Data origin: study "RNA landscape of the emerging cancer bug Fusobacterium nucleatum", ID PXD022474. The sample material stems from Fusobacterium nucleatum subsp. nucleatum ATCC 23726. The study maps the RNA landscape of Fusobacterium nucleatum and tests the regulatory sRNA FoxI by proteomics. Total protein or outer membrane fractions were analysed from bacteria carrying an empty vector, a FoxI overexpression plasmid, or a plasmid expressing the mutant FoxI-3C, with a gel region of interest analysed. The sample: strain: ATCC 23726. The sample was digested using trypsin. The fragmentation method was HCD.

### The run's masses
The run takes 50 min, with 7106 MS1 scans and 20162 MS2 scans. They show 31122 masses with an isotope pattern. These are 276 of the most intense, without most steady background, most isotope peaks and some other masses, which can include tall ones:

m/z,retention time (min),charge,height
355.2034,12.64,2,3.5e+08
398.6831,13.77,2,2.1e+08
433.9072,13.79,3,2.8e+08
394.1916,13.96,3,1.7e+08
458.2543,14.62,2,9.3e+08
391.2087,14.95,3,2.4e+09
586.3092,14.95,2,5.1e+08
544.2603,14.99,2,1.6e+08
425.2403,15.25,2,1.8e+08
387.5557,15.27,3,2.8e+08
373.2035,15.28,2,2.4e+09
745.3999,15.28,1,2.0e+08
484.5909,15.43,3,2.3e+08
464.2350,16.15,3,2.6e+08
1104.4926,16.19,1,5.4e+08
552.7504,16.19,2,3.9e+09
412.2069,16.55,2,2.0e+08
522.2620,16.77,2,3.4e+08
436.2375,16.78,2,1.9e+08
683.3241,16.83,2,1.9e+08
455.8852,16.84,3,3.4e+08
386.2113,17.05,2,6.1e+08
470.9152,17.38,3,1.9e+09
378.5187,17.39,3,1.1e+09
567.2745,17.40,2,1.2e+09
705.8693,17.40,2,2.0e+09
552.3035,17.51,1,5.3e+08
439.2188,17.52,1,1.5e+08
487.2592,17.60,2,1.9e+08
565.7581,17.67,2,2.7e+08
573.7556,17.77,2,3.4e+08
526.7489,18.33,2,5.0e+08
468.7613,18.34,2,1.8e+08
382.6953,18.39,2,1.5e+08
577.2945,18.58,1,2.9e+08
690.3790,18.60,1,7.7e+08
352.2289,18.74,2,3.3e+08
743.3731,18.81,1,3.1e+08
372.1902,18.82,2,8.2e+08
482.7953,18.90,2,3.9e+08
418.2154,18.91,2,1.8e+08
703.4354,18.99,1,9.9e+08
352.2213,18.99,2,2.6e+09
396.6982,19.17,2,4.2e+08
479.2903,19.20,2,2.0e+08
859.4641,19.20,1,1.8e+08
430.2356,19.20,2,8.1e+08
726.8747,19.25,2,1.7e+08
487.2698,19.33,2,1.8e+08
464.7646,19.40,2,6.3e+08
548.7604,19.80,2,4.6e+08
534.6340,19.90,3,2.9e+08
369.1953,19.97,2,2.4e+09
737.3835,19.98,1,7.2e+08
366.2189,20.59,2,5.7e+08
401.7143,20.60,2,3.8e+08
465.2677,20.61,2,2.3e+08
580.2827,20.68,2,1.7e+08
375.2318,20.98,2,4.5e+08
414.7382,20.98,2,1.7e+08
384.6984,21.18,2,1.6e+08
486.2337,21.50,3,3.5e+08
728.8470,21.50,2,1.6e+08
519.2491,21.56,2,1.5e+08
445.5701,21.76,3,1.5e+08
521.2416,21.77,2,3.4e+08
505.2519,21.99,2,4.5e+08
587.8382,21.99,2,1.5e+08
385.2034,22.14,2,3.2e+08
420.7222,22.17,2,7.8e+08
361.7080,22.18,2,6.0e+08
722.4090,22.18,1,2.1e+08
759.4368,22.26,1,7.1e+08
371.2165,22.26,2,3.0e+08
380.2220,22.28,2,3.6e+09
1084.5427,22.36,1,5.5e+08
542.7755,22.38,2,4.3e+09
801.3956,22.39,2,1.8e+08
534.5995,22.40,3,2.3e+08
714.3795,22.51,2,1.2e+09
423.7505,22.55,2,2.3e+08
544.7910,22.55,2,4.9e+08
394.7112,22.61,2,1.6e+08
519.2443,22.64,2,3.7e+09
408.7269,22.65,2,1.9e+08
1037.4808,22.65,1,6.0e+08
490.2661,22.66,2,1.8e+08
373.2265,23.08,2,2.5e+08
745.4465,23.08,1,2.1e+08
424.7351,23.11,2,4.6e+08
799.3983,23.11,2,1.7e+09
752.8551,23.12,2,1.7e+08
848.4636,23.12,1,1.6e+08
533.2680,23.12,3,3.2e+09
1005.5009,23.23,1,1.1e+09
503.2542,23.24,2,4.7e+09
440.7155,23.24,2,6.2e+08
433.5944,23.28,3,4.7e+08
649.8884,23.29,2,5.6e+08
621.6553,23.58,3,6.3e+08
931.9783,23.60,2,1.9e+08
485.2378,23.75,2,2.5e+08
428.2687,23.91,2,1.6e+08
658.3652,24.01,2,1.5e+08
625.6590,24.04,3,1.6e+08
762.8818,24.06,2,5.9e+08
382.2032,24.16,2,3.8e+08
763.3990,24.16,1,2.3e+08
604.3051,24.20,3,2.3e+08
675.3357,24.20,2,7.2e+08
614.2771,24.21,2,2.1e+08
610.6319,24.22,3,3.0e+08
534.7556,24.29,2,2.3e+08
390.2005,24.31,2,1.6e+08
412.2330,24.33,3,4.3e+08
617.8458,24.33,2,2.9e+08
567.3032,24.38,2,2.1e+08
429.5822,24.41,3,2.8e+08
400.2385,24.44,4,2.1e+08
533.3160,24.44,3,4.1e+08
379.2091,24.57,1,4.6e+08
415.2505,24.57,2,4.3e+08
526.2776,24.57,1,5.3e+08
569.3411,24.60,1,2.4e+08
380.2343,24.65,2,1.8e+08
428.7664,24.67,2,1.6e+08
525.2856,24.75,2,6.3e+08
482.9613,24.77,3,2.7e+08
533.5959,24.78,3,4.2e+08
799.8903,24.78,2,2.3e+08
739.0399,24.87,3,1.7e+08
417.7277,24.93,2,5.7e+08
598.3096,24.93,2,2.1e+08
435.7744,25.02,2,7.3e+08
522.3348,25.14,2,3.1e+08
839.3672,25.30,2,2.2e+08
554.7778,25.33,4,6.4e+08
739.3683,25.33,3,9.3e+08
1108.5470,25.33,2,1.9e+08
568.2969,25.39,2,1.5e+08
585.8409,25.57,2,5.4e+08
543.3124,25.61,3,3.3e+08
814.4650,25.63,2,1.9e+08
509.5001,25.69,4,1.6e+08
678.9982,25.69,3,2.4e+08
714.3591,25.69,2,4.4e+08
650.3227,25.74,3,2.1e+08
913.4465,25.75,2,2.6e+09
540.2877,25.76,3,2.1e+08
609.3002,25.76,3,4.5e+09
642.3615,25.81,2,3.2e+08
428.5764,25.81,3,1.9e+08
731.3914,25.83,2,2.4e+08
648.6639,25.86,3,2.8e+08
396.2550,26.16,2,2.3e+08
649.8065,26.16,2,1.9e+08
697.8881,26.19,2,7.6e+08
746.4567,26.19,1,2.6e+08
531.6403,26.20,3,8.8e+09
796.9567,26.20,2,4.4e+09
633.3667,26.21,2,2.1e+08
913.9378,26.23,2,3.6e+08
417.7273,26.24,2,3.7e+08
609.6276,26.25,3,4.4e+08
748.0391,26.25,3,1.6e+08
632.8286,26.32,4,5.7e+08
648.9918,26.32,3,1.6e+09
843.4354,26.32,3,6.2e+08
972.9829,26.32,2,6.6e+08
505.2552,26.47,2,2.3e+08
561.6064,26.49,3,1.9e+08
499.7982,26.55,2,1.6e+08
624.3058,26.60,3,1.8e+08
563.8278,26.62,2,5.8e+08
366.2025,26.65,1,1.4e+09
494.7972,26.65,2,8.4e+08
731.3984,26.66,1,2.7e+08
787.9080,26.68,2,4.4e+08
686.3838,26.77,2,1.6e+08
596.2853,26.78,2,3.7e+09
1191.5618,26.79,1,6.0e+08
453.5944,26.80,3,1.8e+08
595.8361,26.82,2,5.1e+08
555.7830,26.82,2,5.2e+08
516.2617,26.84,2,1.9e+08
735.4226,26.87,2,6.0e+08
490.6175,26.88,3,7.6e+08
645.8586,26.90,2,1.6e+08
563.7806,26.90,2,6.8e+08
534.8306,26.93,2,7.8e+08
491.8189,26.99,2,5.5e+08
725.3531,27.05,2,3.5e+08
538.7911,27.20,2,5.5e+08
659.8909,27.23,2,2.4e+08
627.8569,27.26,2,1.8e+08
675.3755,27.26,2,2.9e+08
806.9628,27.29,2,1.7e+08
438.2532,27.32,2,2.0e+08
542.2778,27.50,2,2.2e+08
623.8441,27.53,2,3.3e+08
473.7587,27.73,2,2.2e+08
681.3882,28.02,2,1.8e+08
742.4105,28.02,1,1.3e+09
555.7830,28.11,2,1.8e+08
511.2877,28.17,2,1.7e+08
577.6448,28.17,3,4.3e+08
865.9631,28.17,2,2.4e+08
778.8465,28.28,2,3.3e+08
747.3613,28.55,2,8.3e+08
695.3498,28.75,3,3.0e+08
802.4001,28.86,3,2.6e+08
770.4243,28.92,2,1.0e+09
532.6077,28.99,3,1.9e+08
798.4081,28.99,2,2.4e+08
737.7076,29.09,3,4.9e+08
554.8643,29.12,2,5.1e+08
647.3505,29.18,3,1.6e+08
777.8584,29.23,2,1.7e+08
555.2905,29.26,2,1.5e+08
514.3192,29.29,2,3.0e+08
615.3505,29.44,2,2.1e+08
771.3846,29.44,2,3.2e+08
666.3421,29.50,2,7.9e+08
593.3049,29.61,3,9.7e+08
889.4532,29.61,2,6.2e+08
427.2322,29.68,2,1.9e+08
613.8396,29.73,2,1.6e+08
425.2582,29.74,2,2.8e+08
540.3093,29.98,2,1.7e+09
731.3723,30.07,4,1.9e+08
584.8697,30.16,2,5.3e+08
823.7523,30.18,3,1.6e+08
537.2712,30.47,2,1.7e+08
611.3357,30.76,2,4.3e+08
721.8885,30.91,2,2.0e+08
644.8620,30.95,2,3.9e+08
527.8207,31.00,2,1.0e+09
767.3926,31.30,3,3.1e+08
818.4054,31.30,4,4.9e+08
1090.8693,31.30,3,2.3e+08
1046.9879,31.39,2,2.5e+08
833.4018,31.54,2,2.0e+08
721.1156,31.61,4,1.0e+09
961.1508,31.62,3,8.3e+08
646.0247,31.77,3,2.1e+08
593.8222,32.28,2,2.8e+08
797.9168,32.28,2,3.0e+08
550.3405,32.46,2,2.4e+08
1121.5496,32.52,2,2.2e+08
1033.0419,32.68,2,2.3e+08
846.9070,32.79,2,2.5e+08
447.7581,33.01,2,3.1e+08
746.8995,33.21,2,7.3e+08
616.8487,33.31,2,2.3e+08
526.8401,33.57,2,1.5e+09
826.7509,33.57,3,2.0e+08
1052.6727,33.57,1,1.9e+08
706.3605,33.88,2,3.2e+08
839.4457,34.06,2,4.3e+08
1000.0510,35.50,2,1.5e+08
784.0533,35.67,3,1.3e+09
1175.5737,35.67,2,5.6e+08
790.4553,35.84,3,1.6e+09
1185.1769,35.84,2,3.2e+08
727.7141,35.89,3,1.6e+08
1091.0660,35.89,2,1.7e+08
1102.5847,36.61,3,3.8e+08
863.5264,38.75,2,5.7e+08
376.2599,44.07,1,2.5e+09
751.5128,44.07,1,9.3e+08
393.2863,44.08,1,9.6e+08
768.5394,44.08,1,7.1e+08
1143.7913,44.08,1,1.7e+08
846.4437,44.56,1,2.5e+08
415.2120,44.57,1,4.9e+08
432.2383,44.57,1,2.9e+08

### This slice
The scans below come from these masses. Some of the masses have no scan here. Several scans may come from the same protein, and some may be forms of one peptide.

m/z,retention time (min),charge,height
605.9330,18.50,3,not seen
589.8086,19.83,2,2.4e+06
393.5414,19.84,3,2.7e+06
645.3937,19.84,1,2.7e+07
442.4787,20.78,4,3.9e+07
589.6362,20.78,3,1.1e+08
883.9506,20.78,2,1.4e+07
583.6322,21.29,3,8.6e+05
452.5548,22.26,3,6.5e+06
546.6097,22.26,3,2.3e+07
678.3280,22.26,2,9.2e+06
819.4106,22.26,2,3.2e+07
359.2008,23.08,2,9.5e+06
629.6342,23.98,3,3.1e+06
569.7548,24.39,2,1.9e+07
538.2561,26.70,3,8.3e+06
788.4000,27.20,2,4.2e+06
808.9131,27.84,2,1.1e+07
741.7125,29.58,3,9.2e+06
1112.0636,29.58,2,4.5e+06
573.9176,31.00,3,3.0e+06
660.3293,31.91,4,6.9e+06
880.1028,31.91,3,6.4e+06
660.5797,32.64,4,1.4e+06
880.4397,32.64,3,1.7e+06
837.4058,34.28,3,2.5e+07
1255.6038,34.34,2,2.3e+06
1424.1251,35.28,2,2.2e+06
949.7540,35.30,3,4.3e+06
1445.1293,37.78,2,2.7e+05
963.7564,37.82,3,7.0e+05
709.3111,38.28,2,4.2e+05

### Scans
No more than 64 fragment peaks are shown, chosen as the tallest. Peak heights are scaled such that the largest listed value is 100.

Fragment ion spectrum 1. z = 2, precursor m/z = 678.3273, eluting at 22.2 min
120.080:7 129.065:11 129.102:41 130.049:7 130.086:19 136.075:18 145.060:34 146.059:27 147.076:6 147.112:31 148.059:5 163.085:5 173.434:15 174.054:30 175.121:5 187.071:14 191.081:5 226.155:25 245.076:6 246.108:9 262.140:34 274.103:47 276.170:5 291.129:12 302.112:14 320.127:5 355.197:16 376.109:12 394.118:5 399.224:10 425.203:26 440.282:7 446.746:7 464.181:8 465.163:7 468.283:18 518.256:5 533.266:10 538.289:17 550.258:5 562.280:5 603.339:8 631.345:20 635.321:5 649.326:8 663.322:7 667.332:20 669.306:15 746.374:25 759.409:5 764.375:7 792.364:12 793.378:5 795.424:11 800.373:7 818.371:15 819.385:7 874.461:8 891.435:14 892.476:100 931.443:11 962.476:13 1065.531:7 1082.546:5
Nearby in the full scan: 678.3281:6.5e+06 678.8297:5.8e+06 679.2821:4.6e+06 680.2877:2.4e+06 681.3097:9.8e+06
Assignments:
  129.102 y(1)-H2O
  130.086 y(1)-NH3
  136.075 imm(Y)
  145.060 b(2)
  147.112 y(1)
  187.071 GE internal
  226.155 PK internal
  246.108 a(3)
  262.140 y(2)
  274.103 b(3)
  302.112 EW(+3.99)-H2O internal
  320.127 EW(+3.99) internal
  355.197 PKE internal
  425.203 y(3)
  446.746 y(7)++
  464.181 b(4)
  468.283 PKEI internal
  533.266 y(8)-NH3++
  538.289 y(4)
  631.345 PKEIY internal
  649.326 y(5)-H2O
  667.332 y(5)
  746.374 PKEIYD internal
  795.424 y(6)
  818.371 b(7)
  874.461 y(7)-H2O
  892.476 y(7)
  931.443 b(8)
  1065.531 y(8)-NH3
  1082.546 y(8)
Hits: {"SGEW(+3.99)PKEIYDK": "90%"}
Protein: Acyl-CoA dehydrogenase, C-terminal domain protein (acdA, D5REL3)

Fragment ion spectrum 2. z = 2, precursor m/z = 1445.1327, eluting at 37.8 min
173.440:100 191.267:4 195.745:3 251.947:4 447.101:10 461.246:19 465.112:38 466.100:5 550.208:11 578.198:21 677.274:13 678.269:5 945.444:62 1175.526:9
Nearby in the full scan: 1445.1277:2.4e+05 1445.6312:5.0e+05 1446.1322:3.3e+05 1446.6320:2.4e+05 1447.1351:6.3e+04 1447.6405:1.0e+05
Assignments:
  447.101 b(3)-H2O
  461.246 y(5)
  465.112 b(3)
  578.198 b(4)
  677.274 b(5)
  945.444 y(11)
  1175.526 y(13)
Hits: {"(+42.01)-M(+15.99)C(+57.02)DLVLDGGFGAFC(+57.02)LTEPGAGSDASAGR": "40%"}
Protein: Acyl-CoA dehydrogenase, C-terminal domain protein (acdA, D5REL3), if the peptide is right

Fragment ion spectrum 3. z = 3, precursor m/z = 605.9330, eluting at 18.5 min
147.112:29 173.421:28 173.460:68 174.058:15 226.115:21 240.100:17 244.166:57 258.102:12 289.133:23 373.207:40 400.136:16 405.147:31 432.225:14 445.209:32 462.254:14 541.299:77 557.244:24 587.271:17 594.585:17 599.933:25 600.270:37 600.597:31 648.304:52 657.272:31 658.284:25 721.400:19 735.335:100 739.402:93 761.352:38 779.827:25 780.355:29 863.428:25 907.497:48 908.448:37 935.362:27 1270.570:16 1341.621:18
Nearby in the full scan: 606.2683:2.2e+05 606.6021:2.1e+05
Assignments:
  147.112 y(1)
  240.100 b(2)-H2O
  244.166 y(2)
  400.136 b(3)-H2O
  432.225 y(7)++
  445.209 y(3)-NH3
  599.933 p-H2O+++
  600.270 p-NH3+++
  648.304 y(5)
  657.272 b(5)-H2O
  735.335 y(6)
  863.428 y(7)
  935.362 b(7)-H2O
  1270.570 y(10)
Hits: {"EQC(+57.02)KEYDKSGEW(+31.99)PK": "40%"}
Protein: Acyl-CoA dehydrogenase, C-terminal domain protein (acdA, D5REL3), if the peptide is right

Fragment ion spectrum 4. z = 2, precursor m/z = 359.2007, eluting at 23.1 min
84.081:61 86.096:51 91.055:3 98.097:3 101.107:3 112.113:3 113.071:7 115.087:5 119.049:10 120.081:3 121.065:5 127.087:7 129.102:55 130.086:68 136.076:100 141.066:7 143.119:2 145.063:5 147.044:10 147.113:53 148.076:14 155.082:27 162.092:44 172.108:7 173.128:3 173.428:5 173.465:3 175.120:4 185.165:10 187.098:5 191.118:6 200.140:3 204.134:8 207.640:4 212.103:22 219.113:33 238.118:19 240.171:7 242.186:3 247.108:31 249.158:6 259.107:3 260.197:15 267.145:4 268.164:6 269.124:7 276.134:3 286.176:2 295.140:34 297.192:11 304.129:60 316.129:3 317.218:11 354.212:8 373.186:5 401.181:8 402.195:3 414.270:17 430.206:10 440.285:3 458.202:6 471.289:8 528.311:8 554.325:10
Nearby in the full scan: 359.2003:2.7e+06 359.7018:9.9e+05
Assignments:
  84.081 imm(K-NH3)
  86.096 imm(L/I)
  101.107 imm(K)
  127.087 GP-CO internal
  129.102 y(1)-H2O
  130.086 y(1)-NH3
  136.076 imm(Y)
  147.113 y(1)
  155.082 GP internal
  162.092 a(1)
  207.640 y(4)++
  212.103 GGP internal
  219.113 a(2)
  242.186 y(2)-H2O
  247.108 b(2)
  260.197 y(2)
  268.164 PGL internal
  269.124 GGPG internal
  276.134 a(3)
  304.129 b(3)
  317.218 y(3)
  373.186 a(4)
  401.181 b(4)
  414.270 y(4)
  430.206 a(5)
  458.202 b(5)
  471.289 y(5)
  528.311 y(6)
Hits: {"(+26.02)-YGGPGLK": "90%"}
Protein: Acyl-CoA dehydrogenase, C-terminal domain protein (acdA, D5REL3)

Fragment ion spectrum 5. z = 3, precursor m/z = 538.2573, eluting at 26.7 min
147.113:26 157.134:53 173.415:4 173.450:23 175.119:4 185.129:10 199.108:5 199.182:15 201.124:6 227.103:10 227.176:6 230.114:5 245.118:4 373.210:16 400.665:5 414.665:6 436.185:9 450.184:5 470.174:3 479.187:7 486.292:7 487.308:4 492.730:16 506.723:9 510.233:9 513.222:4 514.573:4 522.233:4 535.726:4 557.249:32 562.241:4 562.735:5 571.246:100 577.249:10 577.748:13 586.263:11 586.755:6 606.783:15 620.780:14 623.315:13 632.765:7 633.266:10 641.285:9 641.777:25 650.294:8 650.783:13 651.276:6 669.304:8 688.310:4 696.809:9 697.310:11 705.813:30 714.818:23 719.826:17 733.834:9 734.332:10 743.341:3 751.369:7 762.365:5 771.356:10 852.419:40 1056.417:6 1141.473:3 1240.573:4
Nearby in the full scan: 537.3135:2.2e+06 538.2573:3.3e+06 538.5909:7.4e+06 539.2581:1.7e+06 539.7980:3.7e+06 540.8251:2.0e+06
Assignments: nothing assigned
Hits: unidentified

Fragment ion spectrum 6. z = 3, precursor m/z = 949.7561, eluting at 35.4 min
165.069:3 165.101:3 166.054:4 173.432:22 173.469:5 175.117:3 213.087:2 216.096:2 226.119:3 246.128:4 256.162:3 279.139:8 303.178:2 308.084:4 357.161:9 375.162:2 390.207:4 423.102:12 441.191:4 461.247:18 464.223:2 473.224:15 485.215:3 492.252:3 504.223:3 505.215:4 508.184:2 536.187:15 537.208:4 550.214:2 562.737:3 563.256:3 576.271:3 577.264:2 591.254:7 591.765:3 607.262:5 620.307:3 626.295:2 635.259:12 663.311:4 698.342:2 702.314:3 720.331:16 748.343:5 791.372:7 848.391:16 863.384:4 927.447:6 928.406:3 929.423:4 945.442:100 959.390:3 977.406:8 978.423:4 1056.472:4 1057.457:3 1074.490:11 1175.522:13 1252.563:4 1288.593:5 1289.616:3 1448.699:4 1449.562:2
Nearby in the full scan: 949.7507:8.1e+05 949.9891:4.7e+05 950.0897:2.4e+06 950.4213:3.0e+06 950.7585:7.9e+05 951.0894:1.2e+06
Assignments:
  175.117 y(1)
  226.119 PGA internal
  303.178 y(3)
  390.207 y(4)
  423.102 b(3)
  461.247 y(5)
  464.223 y(11)-H2O++
  473.224 y(11)++
  536.187 b(4)
  576.271 y(6)
  607.262 a(5)
  635.259 b(5)
  663.311 y(7)
  702.314 y(8)-H2O
  720.331 y(8)
  748.343 b(6)
  791.372 y(9)
  848.391 y(10)
  928.406 y(11)-NH3
  945.442 y(11)
  959.390 b(9)-H2O
  977.406 b(9)
  1056.472 y(12)-H2O
  1057.457 y(12)-NH3
  1074.490 y(12)
  1175.522 y(13)
  1288.593 y(14)
Hits: {"M(+15.99)C(+57.02)DLVLDGGFGAFC(+57.02)LTEPGAGSDASAGR": "99%"}
Protein: Acyl-CoA dehydrogenase, C-terminal domain protein (acdA, D5REL3)

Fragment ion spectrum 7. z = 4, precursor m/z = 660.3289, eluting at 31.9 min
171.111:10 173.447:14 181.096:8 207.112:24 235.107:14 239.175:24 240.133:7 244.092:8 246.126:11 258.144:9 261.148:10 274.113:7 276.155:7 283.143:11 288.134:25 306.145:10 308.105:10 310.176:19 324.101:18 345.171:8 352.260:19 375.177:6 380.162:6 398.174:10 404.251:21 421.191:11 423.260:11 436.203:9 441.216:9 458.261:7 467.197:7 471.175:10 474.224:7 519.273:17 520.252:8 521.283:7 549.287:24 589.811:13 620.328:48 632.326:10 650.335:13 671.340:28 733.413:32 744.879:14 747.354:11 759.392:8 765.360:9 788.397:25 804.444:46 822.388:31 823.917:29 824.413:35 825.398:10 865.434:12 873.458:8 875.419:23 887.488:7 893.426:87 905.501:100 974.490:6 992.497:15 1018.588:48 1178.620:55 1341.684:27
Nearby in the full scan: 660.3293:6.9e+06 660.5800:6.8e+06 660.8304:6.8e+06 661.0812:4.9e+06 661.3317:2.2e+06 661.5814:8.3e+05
Assignments:
  207.112 SF-CO internal
  235.107 SF internal
  258.144 y(2)-H2O
  276.155 y(2)
  288.134 ASF-H2O internal
  306.145 ASF internal
  308.105 C(+57.02)F internal
  324.101 YC(+57.02) internal
  380.162 SFY-H2O internal
  398.174 SFY internal
  404.251 y(3)
  421.191 C(+57.02)FI internal
  436.203 b(3)
  458.261 ITDK internal
  471.175 FYC(+57.02) internal
  474.224 TDKE internal
  519.273 y(4)
  549.287 b(4)
  589.811 y(10)++
  620.328 y(5)
  632.326 b(5)-H2O
  650.335 b(5)
  671.340 y(11)++
  733.413 y(6)
  744.879 y(12)++
  747.354 b(6)-H2O
  765.360 b(6)
  788.397 y(13)++
  804.444 y(7)
  822.388 b(7)
  823.917 y(14)++
  824.413 y(14)++ M+1
  865.434 a(8)
  873.458 y(15)++
  875.419 b(8)-H2O
  887.488 y(8)-H2O
  893.426 b(8)
  905.501 y(8)
  974.490 b(9)-H2O
  992.497 b(9)
  1018.588 y(9)
  1178.620 y(10)
  1341.684 y(11)
Hits: {"KC(+57.02)FITN(+0.98)GAVASFYC(+57.02)ITAITDKEK": "99%"}
Protein: Acyl-CoA dehydrogenase, C-terminal domain protein (acdA, D5REL3)

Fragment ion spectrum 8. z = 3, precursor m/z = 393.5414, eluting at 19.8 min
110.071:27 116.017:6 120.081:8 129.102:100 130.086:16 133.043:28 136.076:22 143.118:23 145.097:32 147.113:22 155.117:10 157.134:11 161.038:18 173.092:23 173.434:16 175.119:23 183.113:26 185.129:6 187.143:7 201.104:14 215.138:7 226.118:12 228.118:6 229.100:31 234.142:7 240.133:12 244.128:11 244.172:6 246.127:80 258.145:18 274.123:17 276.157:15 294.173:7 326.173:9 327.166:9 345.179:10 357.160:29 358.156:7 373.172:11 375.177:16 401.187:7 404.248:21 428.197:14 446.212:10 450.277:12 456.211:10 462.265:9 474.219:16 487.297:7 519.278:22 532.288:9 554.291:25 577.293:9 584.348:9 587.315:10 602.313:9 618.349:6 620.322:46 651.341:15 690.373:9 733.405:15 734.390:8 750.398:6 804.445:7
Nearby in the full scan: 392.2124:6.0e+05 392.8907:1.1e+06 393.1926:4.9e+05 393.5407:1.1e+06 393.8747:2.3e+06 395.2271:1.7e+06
Against scan 7, the neutral mass is about 1459.68 Da lighter. Recurring here: scan 7's y(2), y(3), y(4), y(5), y(6) and y(7).
Assignments:
  129.102 y(1)-H2O
  130.086 y(1)-NH3
  133.043 a(1)
  147.113 y(1)
  246.127 a(2)
  258.145 y(2)-H2O
  274.123 b(2)
  276.157 y(2)
  327.166 TDK-H2O internal
  345.179 TDK internal
  357.160 b(3)-H2O
  373.172 DKE internal
  375.177 b(3)
  404.248 y(3)
  428.197 b(4)-H2O
  446.212 b(4)
  474.219 TDKE internal
  519.278 y(4)
  602.313 y(5)-H2O
  620.322 y(5)
  733.405 y(6)
  804.445 y(7)
Hits: {"C(+57.02)ITAITDKEK": "99%"}
Protein: Acyl-CoA dehydrogenase, C-terminal domain protein (acdA, D5REL3)

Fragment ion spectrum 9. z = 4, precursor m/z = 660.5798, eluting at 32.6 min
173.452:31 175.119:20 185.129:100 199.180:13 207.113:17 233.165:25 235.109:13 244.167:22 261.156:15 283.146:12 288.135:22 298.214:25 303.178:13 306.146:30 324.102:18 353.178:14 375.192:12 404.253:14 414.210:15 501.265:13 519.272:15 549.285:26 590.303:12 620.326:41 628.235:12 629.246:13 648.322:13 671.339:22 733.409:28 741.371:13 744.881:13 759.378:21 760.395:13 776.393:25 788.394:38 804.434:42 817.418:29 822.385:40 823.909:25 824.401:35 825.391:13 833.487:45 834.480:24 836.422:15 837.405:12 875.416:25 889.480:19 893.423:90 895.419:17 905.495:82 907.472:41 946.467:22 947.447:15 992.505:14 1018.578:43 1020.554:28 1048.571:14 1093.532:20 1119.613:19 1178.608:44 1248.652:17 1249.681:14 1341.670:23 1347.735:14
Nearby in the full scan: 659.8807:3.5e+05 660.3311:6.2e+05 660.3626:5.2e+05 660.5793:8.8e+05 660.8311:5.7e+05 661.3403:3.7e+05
Assignments:
  185.129 AI internal
  207.113 SF-CO internal
  235.109 SF internal
  288.135 ASF-H2O internal
  306.146 ASF internal
  324.102 YC(+57.02) internal
  404.253 y(3)
  501.265 y(4)-H2O
  519.272 y(4)
  549.285 b(4)
  620.326 y(5)
  671.339 y(11)++
  733.409 y(6)
  744.881 y(12)++
  788.394 y(13)++
  822.385 b(7)
  823.909 y(14)++
  837.405 y(22)+++
  875.416 b(8)-H2O
  893.423 b(8)
  905.495 y(8)
  1018.578 y(9)
  1093.532 y(20)-NH3++
  1178.608 y(10)
  1341.670 y(11)
Hits: {"KC(+57.02)FITN(+0.98)GAVASFYC(+57.02)ITAITDKEK as its M+1 isotope": "90%"}
Protein: Acyl-CoA dehydrogenase, C-terminal domain protein (acdA, D5REL3)

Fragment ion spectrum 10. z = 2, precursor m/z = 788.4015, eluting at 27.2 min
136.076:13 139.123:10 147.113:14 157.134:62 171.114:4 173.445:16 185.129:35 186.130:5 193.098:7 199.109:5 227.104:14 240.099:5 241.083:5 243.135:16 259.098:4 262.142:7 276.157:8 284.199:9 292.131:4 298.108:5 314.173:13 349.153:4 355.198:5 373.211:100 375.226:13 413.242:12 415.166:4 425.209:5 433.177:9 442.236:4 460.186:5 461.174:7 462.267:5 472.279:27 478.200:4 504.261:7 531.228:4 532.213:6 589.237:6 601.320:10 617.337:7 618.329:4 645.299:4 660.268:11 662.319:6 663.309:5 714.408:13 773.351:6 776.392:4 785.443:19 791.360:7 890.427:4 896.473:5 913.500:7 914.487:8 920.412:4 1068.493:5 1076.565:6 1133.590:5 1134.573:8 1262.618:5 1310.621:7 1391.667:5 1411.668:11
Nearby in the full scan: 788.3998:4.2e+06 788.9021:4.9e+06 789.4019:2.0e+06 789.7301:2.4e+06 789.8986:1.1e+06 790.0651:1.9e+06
Assignments:
  136.076 imm(Y)
  147.113 y(1)
  157.134 a(2)
  185.129 b(2)
  199.109 PE-CO internal
  227.104 PE internal
  243.135 IE internal
  276.157 y(2)
  292.131 YQ internal
  314.173 b(3)
  349.153 GYQ internal
  355.198 y(3)-H2O
  373.211 y(3)
  413.242 ALEV internal
  425.209 b(4)-H2O
  472.279 y(4)
  601.320 y(5)
  645.299 b(6)-H2O
  663.309 b(6)
  714.408 y(6)
  773.351 b(7)-H2O
  785.443 y(7)
  791.360 b(7)
  896.473 y(8)-NH3
  913.500 y(8)
  1076.565 y(9)
  1133.590 y(10)
  1262.618 y(11)
  1391.667 y(12)
  1411.668 b(13)-H2O
Hits: {"AIEQ(+0.98)GYQALEVPEK": "85%", "AIEQGYQ(+0.98)ALEVPEK": "10%"}
Protein: Acyl-CoA dehydrogenase, C-terminal domain protein (acdA, D5REL3)

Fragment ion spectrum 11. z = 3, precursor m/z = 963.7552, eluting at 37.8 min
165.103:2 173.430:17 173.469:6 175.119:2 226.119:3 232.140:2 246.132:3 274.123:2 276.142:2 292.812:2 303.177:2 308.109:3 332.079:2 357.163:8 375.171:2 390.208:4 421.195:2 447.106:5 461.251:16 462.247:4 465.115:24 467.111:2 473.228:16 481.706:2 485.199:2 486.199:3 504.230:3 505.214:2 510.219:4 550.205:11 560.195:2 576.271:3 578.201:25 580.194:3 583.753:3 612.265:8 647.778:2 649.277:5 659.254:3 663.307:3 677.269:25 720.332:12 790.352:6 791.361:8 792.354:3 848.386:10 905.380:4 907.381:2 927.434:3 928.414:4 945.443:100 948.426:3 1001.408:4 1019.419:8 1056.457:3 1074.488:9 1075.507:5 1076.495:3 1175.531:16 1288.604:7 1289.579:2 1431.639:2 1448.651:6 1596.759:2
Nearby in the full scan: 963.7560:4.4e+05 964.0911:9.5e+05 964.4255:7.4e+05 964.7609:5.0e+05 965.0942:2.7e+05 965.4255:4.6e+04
Compared with scan 6, the neutral mass is about 42.00 Da heavier. Recurring here: scan 6's y(8), y(9), y(10), y(11), y(11)++, y(12), y(13) and y(14). Moved by the same mass: scan 6's b(5) to 677.269, b(6) to 790.352, b(9) to 1019.419.
Assignments:
  175.119 y(1)
  226.119 PGA internal
  232.140 y(2)
  274.123 C(+57.02)L internal
  303.177 y(3)
  308.109 FC(+57.02) internal
  332.079 b(2)-H2O
  357.163 C(+57.02)LT-H2O internal
  375.171 C(+57.02)LT internal
  390.208 y(4)
  421.195 FC(+57.02)L internal
  447.106 b(3)-H2O
  461.251 y(5)
  465.115 b(3)
  473.228 y(11)++
  485.199 PGAGSD internal
  550.205 a(4)
  560.195 b(4)-H2O
  576.271 y(6)
  578.201 b(4)
  659.254 b(5)-H2O
  663.307 y(7)
  677.269 b(5)
  720.332 y(8)
  790.352 b(6)
  791.361 y(9)
  848.386 y(10)
  905.380 b(7)
  927.434 y(11)-H2O
  928.414 y(11)-NH3
  945.443 y(11)
  1001.408 b(9)-H2O
  1019.419 b(9)
  1056.457 y(12)-H2O
  1074.488 y(12)
  1175.531 y(13)
  1288.604 y(14)
  1431.639 y(15)-NH3
  1448.651 y(15)
Hits: {"(+42.01)-M(+15.99)C(+57.02)DLVLDGGFGAFC(+57.02)LTEPGAGSDASAGR": "90%"}
Protein: Acyl-CoA dehydrogenase, C-terminal domain protein (acdA, D5REL3)

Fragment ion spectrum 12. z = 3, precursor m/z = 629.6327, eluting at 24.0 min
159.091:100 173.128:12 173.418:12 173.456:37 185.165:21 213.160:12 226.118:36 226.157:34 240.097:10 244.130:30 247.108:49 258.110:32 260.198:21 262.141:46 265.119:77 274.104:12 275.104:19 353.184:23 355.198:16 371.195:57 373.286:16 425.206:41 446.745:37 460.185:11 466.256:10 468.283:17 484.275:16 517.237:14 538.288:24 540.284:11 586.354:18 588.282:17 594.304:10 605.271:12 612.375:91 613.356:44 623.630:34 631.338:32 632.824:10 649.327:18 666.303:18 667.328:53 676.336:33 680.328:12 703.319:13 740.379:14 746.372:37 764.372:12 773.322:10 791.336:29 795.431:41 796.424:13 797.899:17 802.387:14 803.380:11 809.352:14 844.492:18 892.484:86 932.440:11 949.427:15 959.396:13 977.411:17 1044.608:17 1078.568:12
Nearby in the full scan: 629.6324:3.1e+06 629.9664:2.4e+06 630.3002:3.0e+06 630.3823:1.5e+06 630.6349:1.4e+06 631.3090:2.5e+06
Compared with scan 1, this peptide measures about 531.24 Da heavier. Shared peaks include that scan's y(2), y(3), y(4), y(5), y(6), y(7) and y(7)++.
Assignments:
  159.091 imm(W)
  226.157 PK internal
  244.130 y(2)-H2O
  262.141 y(2)
  265.119 a(2)
  274.104 SGE internal
  275.104 b(2)-H2O
  355.198 PKE internal
  425.206 y(3)
  446.745 y(7)++
  460.185 SGEW internal
  468.283 PKEI internal
  538.288 y(4)
  605.271 b(5)-H2O
  623.630 p-H2O+++
  632.824 y(10)++
  649.327 y(5)-H2O
  666.303 b(11)-H2O++
  667.328 y(5)
  676.336 y(11)++
  740.379 y(12)++
  791.336 b(7)-H2O
  795.431 y(6)
  797.899 y(13)++
  892.484 y(7)
  977.411 b(8)-H2O
  1078.568 y(8)
Hits: {"EYDKSGEWPKEIYDK": "99%"}
Protein: Acyl-CoA dehydrogenase, C-terminal domain protein (acdA, D5REL3)

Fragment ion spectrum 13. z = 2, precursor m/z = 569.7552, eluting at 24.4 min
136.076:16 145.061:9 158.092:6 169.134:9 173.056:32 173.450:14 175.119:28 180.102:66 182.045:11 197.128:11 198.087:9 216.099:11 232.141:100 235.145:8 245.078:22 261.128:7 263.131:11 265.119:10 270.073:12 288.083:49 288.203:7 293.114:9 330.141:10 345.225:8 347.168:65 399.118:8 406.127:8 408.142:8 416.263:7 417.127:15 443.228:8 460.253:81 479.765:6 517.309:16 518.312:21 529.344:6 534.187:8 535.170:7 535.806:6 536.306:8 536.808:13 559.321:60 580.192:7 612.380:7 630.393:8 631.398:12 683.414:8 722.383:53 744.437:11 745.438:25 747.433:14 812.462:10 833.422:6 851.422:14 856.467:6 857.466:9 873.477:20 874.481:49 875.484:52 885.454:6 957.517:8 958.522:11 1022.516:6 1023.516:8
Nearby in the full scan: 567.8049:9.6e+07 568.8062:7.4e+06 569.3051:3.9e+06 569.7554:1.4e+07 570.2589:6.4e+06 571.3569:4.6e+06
Assignments:
  136.076 imm(Y)
  145.061 a(2)
  158.092 y(1)-NH3
  173.056 b(2)
  175.119 y(1)
  232.141 y(2)
  245.078 DE internal
  265.119 EY-CO internal
  270.073 b(3)-H2O
  288.083 b(3)
  293.114 EY internal
  330.141 y(3)-NH3
  347.168 y(3)
  399.118 b(4)-H2O
  408.142 DEY internal
  417.127 b(4)
  443.228 y(4)-NH3
  460.253 y(4)
  559.321 y(5)
  580.192 b(5)
  722.383 y(6)
  833.422 y(7)-H2O
  851.422 y(7)
Hits: {"DGDEYVLN(+0.98)GR": "98%"}
Protein: Acyl-CoA dehydrogenase, C-terminal domain protein (acdA, D5REL3)

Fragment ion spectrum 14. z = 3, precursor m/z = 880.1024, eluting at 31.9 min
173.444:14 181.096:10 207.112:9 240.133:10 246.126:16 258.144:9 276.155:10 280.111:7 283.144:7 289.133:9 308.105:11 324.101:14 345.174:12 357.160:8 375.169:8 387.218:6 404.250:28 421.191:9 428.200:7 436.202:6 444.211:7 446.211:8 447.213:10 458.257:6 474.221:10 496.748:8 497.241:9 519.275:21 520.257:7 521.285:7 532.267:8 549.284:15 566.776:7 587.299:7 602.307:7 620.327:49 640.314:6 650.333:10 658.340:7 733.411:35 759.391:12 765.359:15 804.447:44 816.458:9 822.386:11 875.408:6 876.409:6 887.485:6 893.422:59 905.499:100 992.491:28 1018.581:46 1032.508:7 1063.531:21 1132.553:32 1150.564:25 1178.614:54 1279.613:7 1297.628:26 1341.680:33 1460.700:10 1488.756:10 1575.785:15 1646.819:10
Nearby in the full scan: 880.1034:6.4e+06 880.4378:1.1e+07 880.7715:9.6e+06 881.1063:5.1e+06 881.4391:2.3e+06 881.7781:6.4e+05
Same neutral mass as scan 7, at another charge and at about the same time. The peaks in common include that scan's y(4), y(5), y(6), y(7), y(8), y(9), y(10) and y(11).
Assignments:
  258.144 y(2)-H2O
  276.155 y(2)
  280.111 C(+57.02)F-CO internal
  289.133 b(2)
  308.105 C(+57.02)F internal
  324.101 YC(+57.02) internal
  357.160 C(+57.02)IT-H2O internal
  375.169 C(+57.02)IT internal
  404.250 y(3)
  421.191 C(+57.02)FI internal
  436.202 b(3)
  446.211 C(+57.02)ITA internal
  447.213 b(8)++
  474.221 TDKE internal
  496.748 b(9)++
  519.275 y(4)
  532.267 b(10)++
  549.284 b(4)
  566.776 b(11)-H2O++
  602.307 y(5)-H2O
  620.327 y(5)
  640.314 b(12)-H2O++
  650.333 b(5)
  733.411 y(6)
  765.359 b(6)
  804.447 y(7)
  822.386 b(7)
  875.408 b(8)-H2O
  876.409 b(8)-NH3
  887.485 y(8)-H2O
  893.422 b(8)
  905.499 y(8)
  992.491 b(9)
  1018.581 y(9)
  1063.531 b(10)
  1132.553 b(11)-H2O
  1150.564 b(11)
  1178.614 y(10)
  1279.613 b(12)-H2O
  1297.628 b(12)
  1341.680 y(11)
  1460.700 b(13)
  1488.756 y(12)
  1575.785 y(13)
  1646.819 y(14)
Hits: {"KC(+57.02)FITN(+0.98)GAVASFYC(+57.02)ITAITDKEK": "99%"}
Protein: Acyl-CoA dehydrogenase, C-terminal domain protein (acdA, D5REL3)

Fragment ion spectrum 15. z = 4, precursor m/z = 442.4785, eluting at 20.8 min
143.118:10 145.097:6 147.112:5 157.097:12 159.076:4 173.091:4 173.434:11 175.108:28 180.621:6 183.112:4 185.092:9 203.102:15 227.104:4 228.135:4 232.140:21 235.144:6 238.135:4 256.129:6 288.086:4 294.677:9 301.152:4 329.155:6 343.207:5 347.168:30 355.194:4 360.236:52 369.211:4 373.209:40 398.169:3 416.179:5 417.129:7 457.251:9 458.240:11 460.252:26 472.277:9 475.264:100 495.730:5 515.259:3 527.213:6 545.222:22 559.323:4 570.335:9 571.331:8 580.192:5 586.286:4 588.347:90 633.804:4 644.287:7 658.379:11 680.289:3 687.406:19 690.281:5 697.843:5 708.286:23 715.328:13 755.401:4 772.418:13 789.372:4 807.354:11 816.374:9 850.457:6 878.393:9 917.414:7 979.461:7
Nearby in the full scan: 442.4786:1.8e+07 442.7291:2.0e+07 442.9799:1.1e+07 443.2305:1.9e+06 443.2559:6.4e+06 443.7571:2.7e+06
Assignments:
  145.097 TA-CO internal
  147.112 y(1)
  173.091 TA internal
  175.108 a(2)
  180.621 y(3)++
  185.092 b(2)-H2O
  203.102 b(2)
  238.135 y(4)++
  256.129 b(3)-H2O
  294.677 y(5)++
  301.152 KDG internal
  329.155 N(+0.98)GR internal
  343.207 y(3)-NH3
  355.194 b(4)-H2O
  360.236 y(3)
  373.209 b(4)
  416.179 KDGD internal
  457.251 y(4)-H2O
  458.240 y(4)-NH3
  475.264 y(4)
  588.347 y(5)
  633.804 y(11)++
  687.406 y(6)
  697.843 y(12)++
  917.414 b(9)
Hits: {"TTAVKDGDEYVLN(+0.98)GRK": "99%"}
Protein: Acyl-CoA dehydrogenase, C-terminal domain protein (acdA, D5REL3)

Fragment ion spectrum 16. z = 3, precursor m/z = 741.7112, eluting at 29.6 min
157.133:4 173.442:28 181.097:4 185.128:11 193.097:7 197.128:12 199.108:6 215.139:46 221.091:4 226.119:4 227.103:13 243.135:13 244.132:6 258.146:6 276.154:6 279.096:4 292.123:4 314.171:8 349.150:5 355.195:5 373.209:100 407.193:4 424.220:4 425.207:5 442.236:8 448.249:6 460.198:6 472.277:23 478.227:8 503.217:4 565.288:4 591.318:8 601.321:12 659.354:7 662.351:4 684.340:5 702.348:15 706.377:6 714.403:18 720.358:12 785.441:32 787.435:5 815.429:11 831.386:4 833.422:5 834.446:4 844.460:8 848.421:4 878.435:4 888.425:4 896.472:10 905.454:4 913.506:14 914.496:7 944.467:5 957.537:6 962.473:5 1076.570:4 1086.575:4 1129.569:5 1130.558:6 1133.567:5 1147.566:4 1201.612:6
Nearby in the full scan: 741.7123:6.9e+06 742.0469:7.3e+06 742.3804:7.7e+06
Against scan 10, the neutral mass is about 647.32 Da heavier. Shared peaks include that scan's y(2), y(3), y(4), y(5), y(6), y(7), y(8) and y(9).
Assignments:
  157.133 AI-CO internal
  185.128 AI internal
  193.097 GY-CO internal
  197.128 VP internal
  199.108 PE-CO internal
  215.139 a(2)
  221.091 GY internal
  227.103 PE internal
  243.135 b(2)
  244.132 DK internal
  258.146 y(2)-H2O
  276.154 y(2)
  279.096 YD internal
  314.171 AIE internal
  349.150 QGY internal
  355.195 y(3)-H2O
  373.209 y(3)
  407.193 YDK internal
  448.249 y(8)-H2O++
  472.277 y(4)
  478.227 YDKA internal
  503.217 b(4)-H2O
  601.321 y(5)
  702.348 b(6)-H2O
  714.403 y(6)
  720.358 b(6)
  785.441 y(7)
  815.429 b(7)-H2O
  896.472 y(8)-NH3
  913.506 y(8)
  944.467 b(8)-H2O
  1076.570 y(9)
  1147.566 b(10)
Hits: {"EIYDKAIEQGYQALEVPEK": "99%"}
Protein: Acyl-CoA dehydrogenase, C-terminal domain protein (acdA, D5REL3)

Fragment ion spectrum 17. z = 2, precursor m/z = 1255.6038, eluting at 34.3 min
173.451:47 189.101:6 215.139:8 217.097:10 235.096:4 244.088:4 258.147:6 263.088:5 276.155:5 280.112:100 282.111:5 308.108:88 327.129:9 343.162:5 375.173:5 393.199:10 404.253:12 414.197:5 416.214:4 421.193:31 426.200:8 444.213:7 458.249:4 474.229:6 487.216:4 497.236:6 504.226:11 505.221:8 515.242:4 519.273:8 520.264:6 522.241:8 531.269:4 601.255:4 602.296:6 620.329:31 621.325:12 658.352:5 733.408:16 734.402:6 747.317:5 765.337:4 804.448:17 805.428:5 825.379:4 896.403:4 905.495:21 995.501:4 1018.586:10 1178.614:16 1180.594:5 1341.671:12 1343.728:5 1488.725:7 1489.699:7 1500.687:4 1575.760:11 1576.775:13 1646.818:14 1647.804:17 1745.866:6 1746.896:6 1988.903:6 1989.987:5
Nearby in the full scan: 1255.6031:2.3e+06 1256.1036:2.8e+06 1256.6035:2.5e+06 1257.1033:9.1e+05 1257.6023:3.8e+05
Compared with scan 14, the neutral mass is about 128.09 Da lighter. The peaks in common include scan 14's y(7), y(8), y(9), y(10), y(11), y(12), y(13) and y(14). Shifted by that mass: scan 14's b(3) to 308.108 (b(2) here), b(4) to 421.193 (b(3) here), b(5) to 522.241 (b(4) here), b(8) to 765.337 (b(7) here).
Assignments:
  215.139 IT internal
  258.147 y(2)-H2O
  276.155 y(2)
  280.112 a(2)
  308.108 b(2)
  343.162 N(+0.98)GAV internal
  375.173 C(+57.02)IT internal
  393.199 a(3)
  404.253 y(3)
  421.193 b(3)
  504.226 b(4)-H2O
  519.273 y(4)
  522.241 b(4)
  620.329 y(5)
  733.408 y(6)
  747.317 b(7)-H2O
  765.337 b(7)
  804.448 y(7)
  905.495 y(8)
  1018.586 y(9)
  1178.614 y(10)
  1341.671 y(11)
  1488.725 y(12)
  1575.760 y(13)
  1576.775 y(13) M+1
  1646.818 y(14)
  1745.866 y(15)
Hits: {"C(+57.02)FITN(+0.98)GAVASFYC(+57.02)ITAITDKEK": "90%"}
Protein: Acyl-CoA dehydrogenase, C-terminal domain protein (acdA, D5REL3)

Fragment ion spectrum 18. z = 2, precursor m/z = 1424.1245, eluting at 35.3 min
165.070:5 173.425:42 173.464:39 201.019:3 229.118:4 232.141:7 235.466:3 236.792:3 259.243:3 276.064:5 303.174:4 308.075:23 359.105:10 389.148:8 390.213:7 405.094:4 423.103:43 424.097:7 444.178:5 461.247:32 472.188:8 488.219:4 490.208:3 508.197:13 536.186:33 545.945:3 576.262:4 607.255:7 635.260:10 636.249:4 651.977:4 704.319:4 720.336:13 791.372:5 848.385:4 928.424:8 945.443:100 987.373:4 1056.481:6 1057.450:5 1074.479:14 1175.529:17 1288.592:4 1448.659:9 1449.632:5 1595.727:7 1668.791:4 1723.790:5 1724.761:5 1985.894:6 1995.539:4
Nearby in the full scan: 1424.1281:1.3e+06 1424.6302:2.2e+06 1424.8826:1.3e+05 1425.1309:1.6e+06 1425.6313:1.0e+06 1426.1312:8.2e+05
Same neutral mass as scan 6, at another charge and at about the same time. Recurring here: scan 6's y(5), y(8), y(9), y(10), y(11), y(12), y(13) and y(14).
Assignments:
  229.118 DL internal
  232.141 y(2)
  303.174 y(3)
  308.075 b(2)
  359.105 b(3)-CH4SO
  390.213 y(4)
  405.094 b(3)-H2O
  423.103 b(3)
  461.247 y(5)
  472.188 b(4)-CH4SO
  488.219 C(+57.02)DLV internal
  536.186 b(4)
  635.260 b(5)
  720.336 y(8)
  791.372 y(9)
  848.385 y(10)
  928.424 y(11)-NH3
  945.443 y(11)
  1056.481 y(12)-H2O
  1057.450 y(12)-NH3
  1074.479 y(12)
  1175.529 y(13)
  1288.592 y(14)
  1448.659 y(15)
  1595.727 y(16)
  1723.790 y(18)
Hits: {"M(+15.99)C(+57.02)DLVLDGGFGAFC(+57.02)LTEPGAGSDASAGR": "99%"}
Protein: Acyl-CoA dehydrogenase, C-terminal domain protein (acdA, D5REL3)

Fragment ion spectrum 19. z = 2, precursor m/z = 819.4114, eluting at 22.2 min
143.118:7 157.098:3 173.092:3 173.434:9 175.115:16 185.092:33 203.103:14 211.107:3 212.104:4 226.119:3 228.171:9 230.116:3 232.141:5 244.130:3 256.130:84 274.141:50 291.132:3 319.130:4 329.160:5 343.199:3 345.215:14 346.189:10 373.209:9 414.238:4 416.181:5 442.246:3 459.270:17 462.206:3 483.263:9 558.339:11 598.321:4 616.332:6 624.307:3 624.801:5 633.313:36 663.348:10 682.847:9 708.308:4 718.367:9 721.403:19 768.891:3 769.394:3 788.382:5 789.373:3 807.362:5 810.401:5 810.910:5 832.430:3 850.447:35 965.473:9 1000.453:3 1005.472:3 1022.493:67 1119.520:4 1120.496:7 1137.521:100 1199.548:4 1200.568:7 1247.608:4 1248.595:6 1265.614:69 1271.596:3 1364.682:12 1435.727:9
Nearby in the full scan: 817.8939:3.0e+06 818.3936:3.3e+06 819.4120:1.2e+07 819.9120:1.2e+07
Against scan 15, the neutral mass is about 129.08 Da lighter. Recurring here: scan 15's b(2) and b(4). Shifted by that mass, divided by the ion's charge: scan 15's y(4) to 346.189 (y(3) here), y(5) to 459.270 (y(4) here), y(6) to 558.339 (y(5) here), y(12)++ to 633.313 (y(11)++ here).
Assignments:
  173.092 TA internal
  185.092 b(2)-H2O
  203.103 b(2)
  228.171 VK internal
  232.141 y(2)
  244.130 KD internal
  256.130 b(3)-H2O
  274.141 b(3)
  329.160 y(3)-NH3
  343.199 VKD internal
  345.215 a(4)
  346.189 y(3)
  373.209 b(4)
  414.238 AVKD internal
  416.181 KDGD internal
  442.246 y(4)-NH3
  459.270 y(4)
  558.339 y(5)
  598.321 b(6)-H2O
  616.332 b(6)
  624.307 y(11)-H2O++
  624.801 y(11)-NH3++
  633.313 y(11)++
  682.847 y(12)++
  718.367 y(13)++
  721.403 y(6)
  768.891 y(14)++
  769.394 y(14)++ M+1
  788.382 b(8)
  810.401 p-H2O++
  810.910 p-H2O++ M+1
  832.430 y(7)-H2O
  850.447 y(7)
  965.473 y(8)
  1005.472 y(9)-NH3
  1022.493 y(9)
  1119.520 y(10)-H2O
  1120.496 y(10)-NH3
  1137.521 y(10)
  1247.608 y(11)-H2O
  1248.595 y(11)-NH3
  1265.614 y(11)
  1364.682 y(12)
  1435.727 y(13)
Hits: {"TTAVKDGDEYVLNGR": "99%"}
Protein: Acyl-CoA dehydrogenase, C-terminal domain protein (acdA, D5REL3)

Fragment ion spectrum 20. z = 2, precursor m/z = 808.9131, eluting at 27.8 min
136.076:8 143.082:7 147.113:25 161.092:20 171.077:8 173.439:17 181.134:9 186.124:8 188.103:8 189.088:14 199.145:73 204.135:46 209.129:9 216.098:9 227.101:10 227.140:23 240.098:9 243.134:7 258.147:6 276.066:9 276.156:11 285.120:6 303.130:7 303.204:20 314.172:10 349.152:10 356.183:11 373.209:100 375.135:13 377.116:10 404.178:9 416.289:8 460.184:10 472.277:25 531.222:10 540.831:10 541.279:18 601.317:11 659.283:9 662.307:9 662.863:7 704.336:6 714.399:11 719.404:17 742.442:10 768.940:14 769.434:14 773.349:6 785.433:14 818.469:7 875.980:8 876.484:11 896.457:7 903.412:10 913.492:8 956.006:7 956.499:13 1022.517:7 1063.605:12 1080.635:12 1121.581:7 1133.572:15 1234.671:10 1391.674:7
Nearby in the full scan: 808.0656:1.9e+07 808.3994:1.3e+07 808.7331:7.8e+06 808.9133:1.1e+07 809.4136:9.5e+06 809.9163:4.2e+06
Against scan 10, this peptide measures about 41.02 Da heavier. Shared peaks include that scan's y(2), y(3), y(4), y(5), y(6), y(7), y(8) and y(10). Shifted by that mass: that scan's b(6) to 704.336.
Assignments:
  136.076 imm(Y)
  147.113 y(1)
  199.145 a(2)
  209.129 b(2)-H2O
  227.101 PE internal
  227.140 b(2)
  243.134 IE internal
  258.147 y(2)-H2O
  276.156 y(2)
  314.172 ALE internal
  349.152 QGY internal
  356.183 b(3)
  373.209 y(3)
  472.277 y(4)
  601.317 y(5)
  704.336 b(6)
  714.399 y(6)
  785.433 y(7)
  896.457 y(8)-NH3
  903.412 b(8)
  913.492 y(8)
  1133.572 y(10)
Hits: {"(+42.01)-AIEQGYQALEVPEK": "85%"}
Protein: Acyl-CoA dehydrogenase, C-terminal domain protein (acdA, D5REL3)

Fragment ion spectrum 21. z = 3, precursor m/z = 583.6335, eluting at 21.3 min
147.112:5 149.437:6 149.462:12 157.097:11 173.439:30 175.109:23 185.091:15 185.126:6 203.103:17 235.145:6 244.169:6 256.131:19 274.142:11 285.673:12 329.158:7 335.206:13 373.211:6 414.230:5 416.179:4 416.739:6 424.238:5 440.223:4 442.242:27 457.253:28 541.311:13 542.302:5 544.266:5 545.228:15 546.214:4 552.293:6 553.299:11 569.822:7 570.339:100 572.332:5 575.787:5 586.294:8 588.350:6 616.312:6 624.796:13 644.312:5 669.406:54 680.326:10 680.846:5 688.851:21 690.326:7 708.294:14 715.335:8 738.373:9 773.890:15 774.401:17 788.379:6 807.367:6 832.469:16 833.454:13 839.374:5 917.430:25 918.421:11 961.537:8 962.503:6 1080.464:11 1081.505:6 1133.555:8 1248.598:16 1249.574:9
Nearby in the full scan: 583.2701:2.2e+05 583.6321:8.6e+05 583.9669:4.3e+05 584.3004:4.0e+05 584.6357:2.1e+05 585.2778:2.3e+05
Against scan 15, this peptide measures about 18.01 Da lighter. Recurring here: that scan's b(2), b(4), b(9) and y(1). Moved by the same mass, divided by the ion's charge: scan 15's y(4) to 457.253, y(5) to 570.339, y(5)++ to 285.673, y(6) to 669.406, y(11)++ to 624.796.
Assignments:
  147.112 y(1)
  175.109 a(2)
  185.091 b(2)-H2O
  203.103 b(2)
  256.131 b(3)-H2O
  274.142 b(3)
  285.673 y(5)++
  335.206 y(6)++
  373.211 b(4)
  416.179 KDGD internal
  416.739 y(7)++
  440.223 y(4)-NH3
  457.253 y(4)
  553.299 y(5)-NH3
  570.339 y(5)
  624.796 y(11)++
  669.406 y(6)
  680.326 y(12)-NH3++
  688.851 y(12)++
  715.335 b(14)-NH3++
  738.373 y(13)++
  773.890 y(14)++
  788.379 b(8)
  832.469 y(7)
  917.430 b(9)
  1080.464 b(10)
  1133.555 y(10)
  1248.598 y(11)
Hits: {"TTAVKDGDEYVLN(-17.03)GRK": "70%"}
Protein: Acyl-CoA dehydrogenase, C-terminal domain protein (acdA, D5REL3), if the peptide is right

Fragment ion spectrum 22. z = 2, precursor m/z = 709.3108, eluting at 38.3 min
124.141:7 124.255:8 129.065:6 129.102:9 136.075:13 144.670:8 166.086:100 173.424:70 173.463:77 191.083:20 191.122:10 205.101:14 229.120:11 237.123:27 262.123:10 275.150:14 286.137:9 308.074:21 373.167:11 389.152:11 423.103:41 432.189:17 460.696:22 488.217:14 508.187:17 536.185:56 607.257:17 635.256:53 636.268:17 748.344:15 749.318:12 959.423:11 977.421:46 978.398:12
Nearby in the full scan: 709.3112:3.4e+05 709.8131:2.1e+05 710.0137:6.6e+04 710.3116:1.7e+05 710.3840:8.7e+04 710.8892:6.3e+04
Relative to scan 18, this peptide measures about 1429.63 Da lighter. Recurring here: that scan's b(2), b(3), b(4) and b(5).
Assignments:
  129.065 GA internal
  166.086 y(1)
  229.120 DL internal
  237.123 y(2)
  308.074 b(2)
  389.152 C(+57.02)DL internal
  423.103 b(3)
  488.217 C(+57.02)DLV internal
  536.185 b(4)
  607.257 a(5)
  635.256 b(5)
  748.344 b(6)
  977.421 b(9)
Hits: {"M(+15.99)C(+57.02)DLVLDGGFGAF": "99%"}
Protein: Acyl-CoA dehydrogenase, C-terminal domain protein (acdA, D5REL3)

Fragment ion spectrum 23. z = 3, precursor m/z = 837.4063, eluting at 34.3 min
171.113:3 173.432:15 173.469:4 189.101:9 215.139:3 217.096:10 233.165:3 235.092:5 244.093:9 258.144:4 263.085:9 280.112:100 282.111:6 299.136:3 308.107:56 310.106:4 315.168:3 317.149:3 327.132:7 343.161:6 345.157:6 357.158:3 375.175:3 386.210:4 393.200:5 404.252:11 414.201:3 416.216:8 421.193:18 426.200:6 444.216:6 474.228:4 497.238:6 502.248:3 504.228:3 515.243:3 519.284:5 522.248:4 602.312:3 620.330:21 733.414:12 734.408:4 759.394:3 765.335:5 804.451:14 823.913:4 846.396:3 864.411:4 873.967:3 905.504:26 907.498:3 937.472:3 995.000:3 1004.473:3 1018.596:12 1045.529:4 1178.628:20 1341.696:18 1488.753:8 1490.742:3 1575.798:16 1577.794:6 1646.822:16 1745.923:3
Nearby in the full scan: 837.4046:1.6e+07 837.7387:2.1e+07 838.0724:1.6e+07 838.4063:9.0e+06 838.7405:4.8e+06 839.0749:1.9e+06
Same neutral mass as scan 17, at another charge and at about the same time. The peaks in common include scan 17's y(6), y(7), y(8), y(9), y(10), y(11), y(12) and y(14).
Assignments:
  171.113 AV internal
  244.093 N(+0.98)GA internal
  258.144 y(2)-H2O
  280.112 a(2)
  308.107 b(2)
  375.175 C(+57.02)IT internal
  393.200 a(3)
  404.252 y(3)
  421.193 b(3)
  502.248 y(4)-NH3
  504.228 b(4)-H2O
  519.284 y(4)
  522.248 b(4)
  602.312 y(5)-H2O
  620.330 y(5)
  733.414 y(6)
  765.335 b(7)
  804.451 y(7)
  823.913 y(14)++
  846.396 b(8)-H2O
  864.411 b(8)
  905.504 y(8)
  937.472 y(17)++
  995.000 y(18)++
  1004.473 b(10)-H2O
  1018.596 y(9)
  1045.529 y(19)++
  1178.628 y(10)
  1341.696 y(11)
  1488.753 y(12)
  1575.798 y(13)
  1646.822 y(14)
  1745.923 y(15)
Hits: {"C(+57.02)FITN(+0.98)GAVASFYC(+57.02)ITAITDKEK": "98%"}
Protein: Acyl-CoA dehydrogenase, C-terminal domain protein (acdA, D5REL3)

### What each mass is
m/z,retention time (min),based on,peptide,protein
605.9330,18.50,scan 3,EQC(+57.02)KEYDKSGEW(+31.99)PK (only a guess),"acdA, if the peptide is right"
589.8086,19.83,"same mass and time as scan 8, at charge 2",C(+57.02)ITAITDKEK,acdA
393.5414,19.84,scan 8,C(+57.02)ITAITDKEK,acdA
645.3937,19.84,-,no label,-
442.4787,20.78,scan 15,TTAVKDGDEYVLN(+0.98)GRK,acdA
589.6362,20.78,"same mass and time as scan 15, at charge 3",TTAVKDGDEYVLN(+0.98)GRK,acdA
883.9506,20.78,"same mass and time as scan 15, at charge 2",TTAVKDGDEYVLN(+0.98)GRK,acdA
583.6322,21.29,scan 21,TTAVKDGDEYVLN(-17.03)GRK (uncertain),"acdA, if the peptide is right"
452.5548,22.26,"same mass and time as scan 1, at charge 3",SGEW(+3.99)PKEIYDK,acdA
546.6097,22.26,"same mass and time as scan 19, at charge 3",TTAVKDGDEYVLNGR,acdA
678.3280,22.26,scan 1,SGEW(+3.99)PKEIYDK,acdA
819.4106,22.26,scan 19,TTAVKDGDEYVLNGR,acdA
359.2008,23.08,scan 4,(+26.02)-YGGPGLK,acdA
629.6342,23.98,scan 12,EYDKSGEWPKEIYDK,acdA
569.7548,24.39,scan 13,DGDEYVLN(+0.98)GR,acdA
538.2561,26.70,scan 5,no label,-
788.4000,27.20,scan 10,AIEQ(+0.98)GYQALEVPEK (site uncertain),acdA
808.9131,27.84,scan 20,(+42.01)-AIEQGYQALEVPEK,acdA
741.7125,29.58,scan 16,EIYDKAIEQGYQALEVPEK,acdA
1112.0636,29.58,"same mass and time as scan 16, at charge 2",EIYDKAIEQGYQALEVPEK,acdA
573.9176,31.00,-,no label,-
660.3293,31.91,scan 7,KC(+57.02)FITN(+0.98)GAVASFYC(+57.02)ITAITDKEK,acdA
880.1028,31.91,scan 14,KC(+57.02)FITN(+0.98)GAVASFYC(+57.02)ITAITDKEK,acdA
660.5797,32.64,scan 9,KC(+57.02)FITN(+0.98)GAVASFYC(+57.02)ITAITDKEK as its M+1 isotope,acdA
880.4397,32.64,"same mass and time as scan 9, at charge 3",KC(+57.02)FITN(+0.98)GAVASFYC(+57.02)ITAITDKEK as its M+1 isotope,acdA
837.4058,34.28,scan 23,C(+57.02)FITN(+0.98)GAVASFYC(+57.02)ITAITDKEK,acdA
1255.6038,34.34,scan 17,C(+57.02)FITN(+0.98)GAVASFYC(+57.02)ITAITDKEK,acdA
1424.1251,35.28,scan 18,M(+15.99)C(+57.02)DLVLDGGFGAFC(+57.02)LTEPGAGSDASAGR,acdA
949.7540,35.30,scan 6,M(+15.99)C(+57.02)DLVLDGGFGAFC(+57.02)LTEPGAGSDASAGR,acdA
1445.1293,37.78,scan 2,(+42.01)-M(+15.99)C(+57.02)DLVLDGGFGAFC(+57.02)LTEPGAGSDASAGR (only a guess),"acdA, if the peptide is right"
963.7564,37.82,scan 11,(+42.01)-M(+15.99)C(+57.02)DLVLDGGFGAFC(+57.02)LTEPGAGSDASAGR,acdA
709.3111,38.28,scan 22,M(+15.99)C(+57.02)DLVLDGGFGAF,acdA

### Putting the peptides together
- Scans 1, 4, 6, 7, 8, 9, 10, 11, 12, 13, 14, 15, 16, 17, 18, 19, 20, 22 and 23: 13 peptides of Acyl-CoA dehydrogenase, C-terminal domain protein (acdA, D5REL3). These scans cover residues 30-65 and 109-174 of its 378 residues. Scans 2, 3 and 21 may belong here too.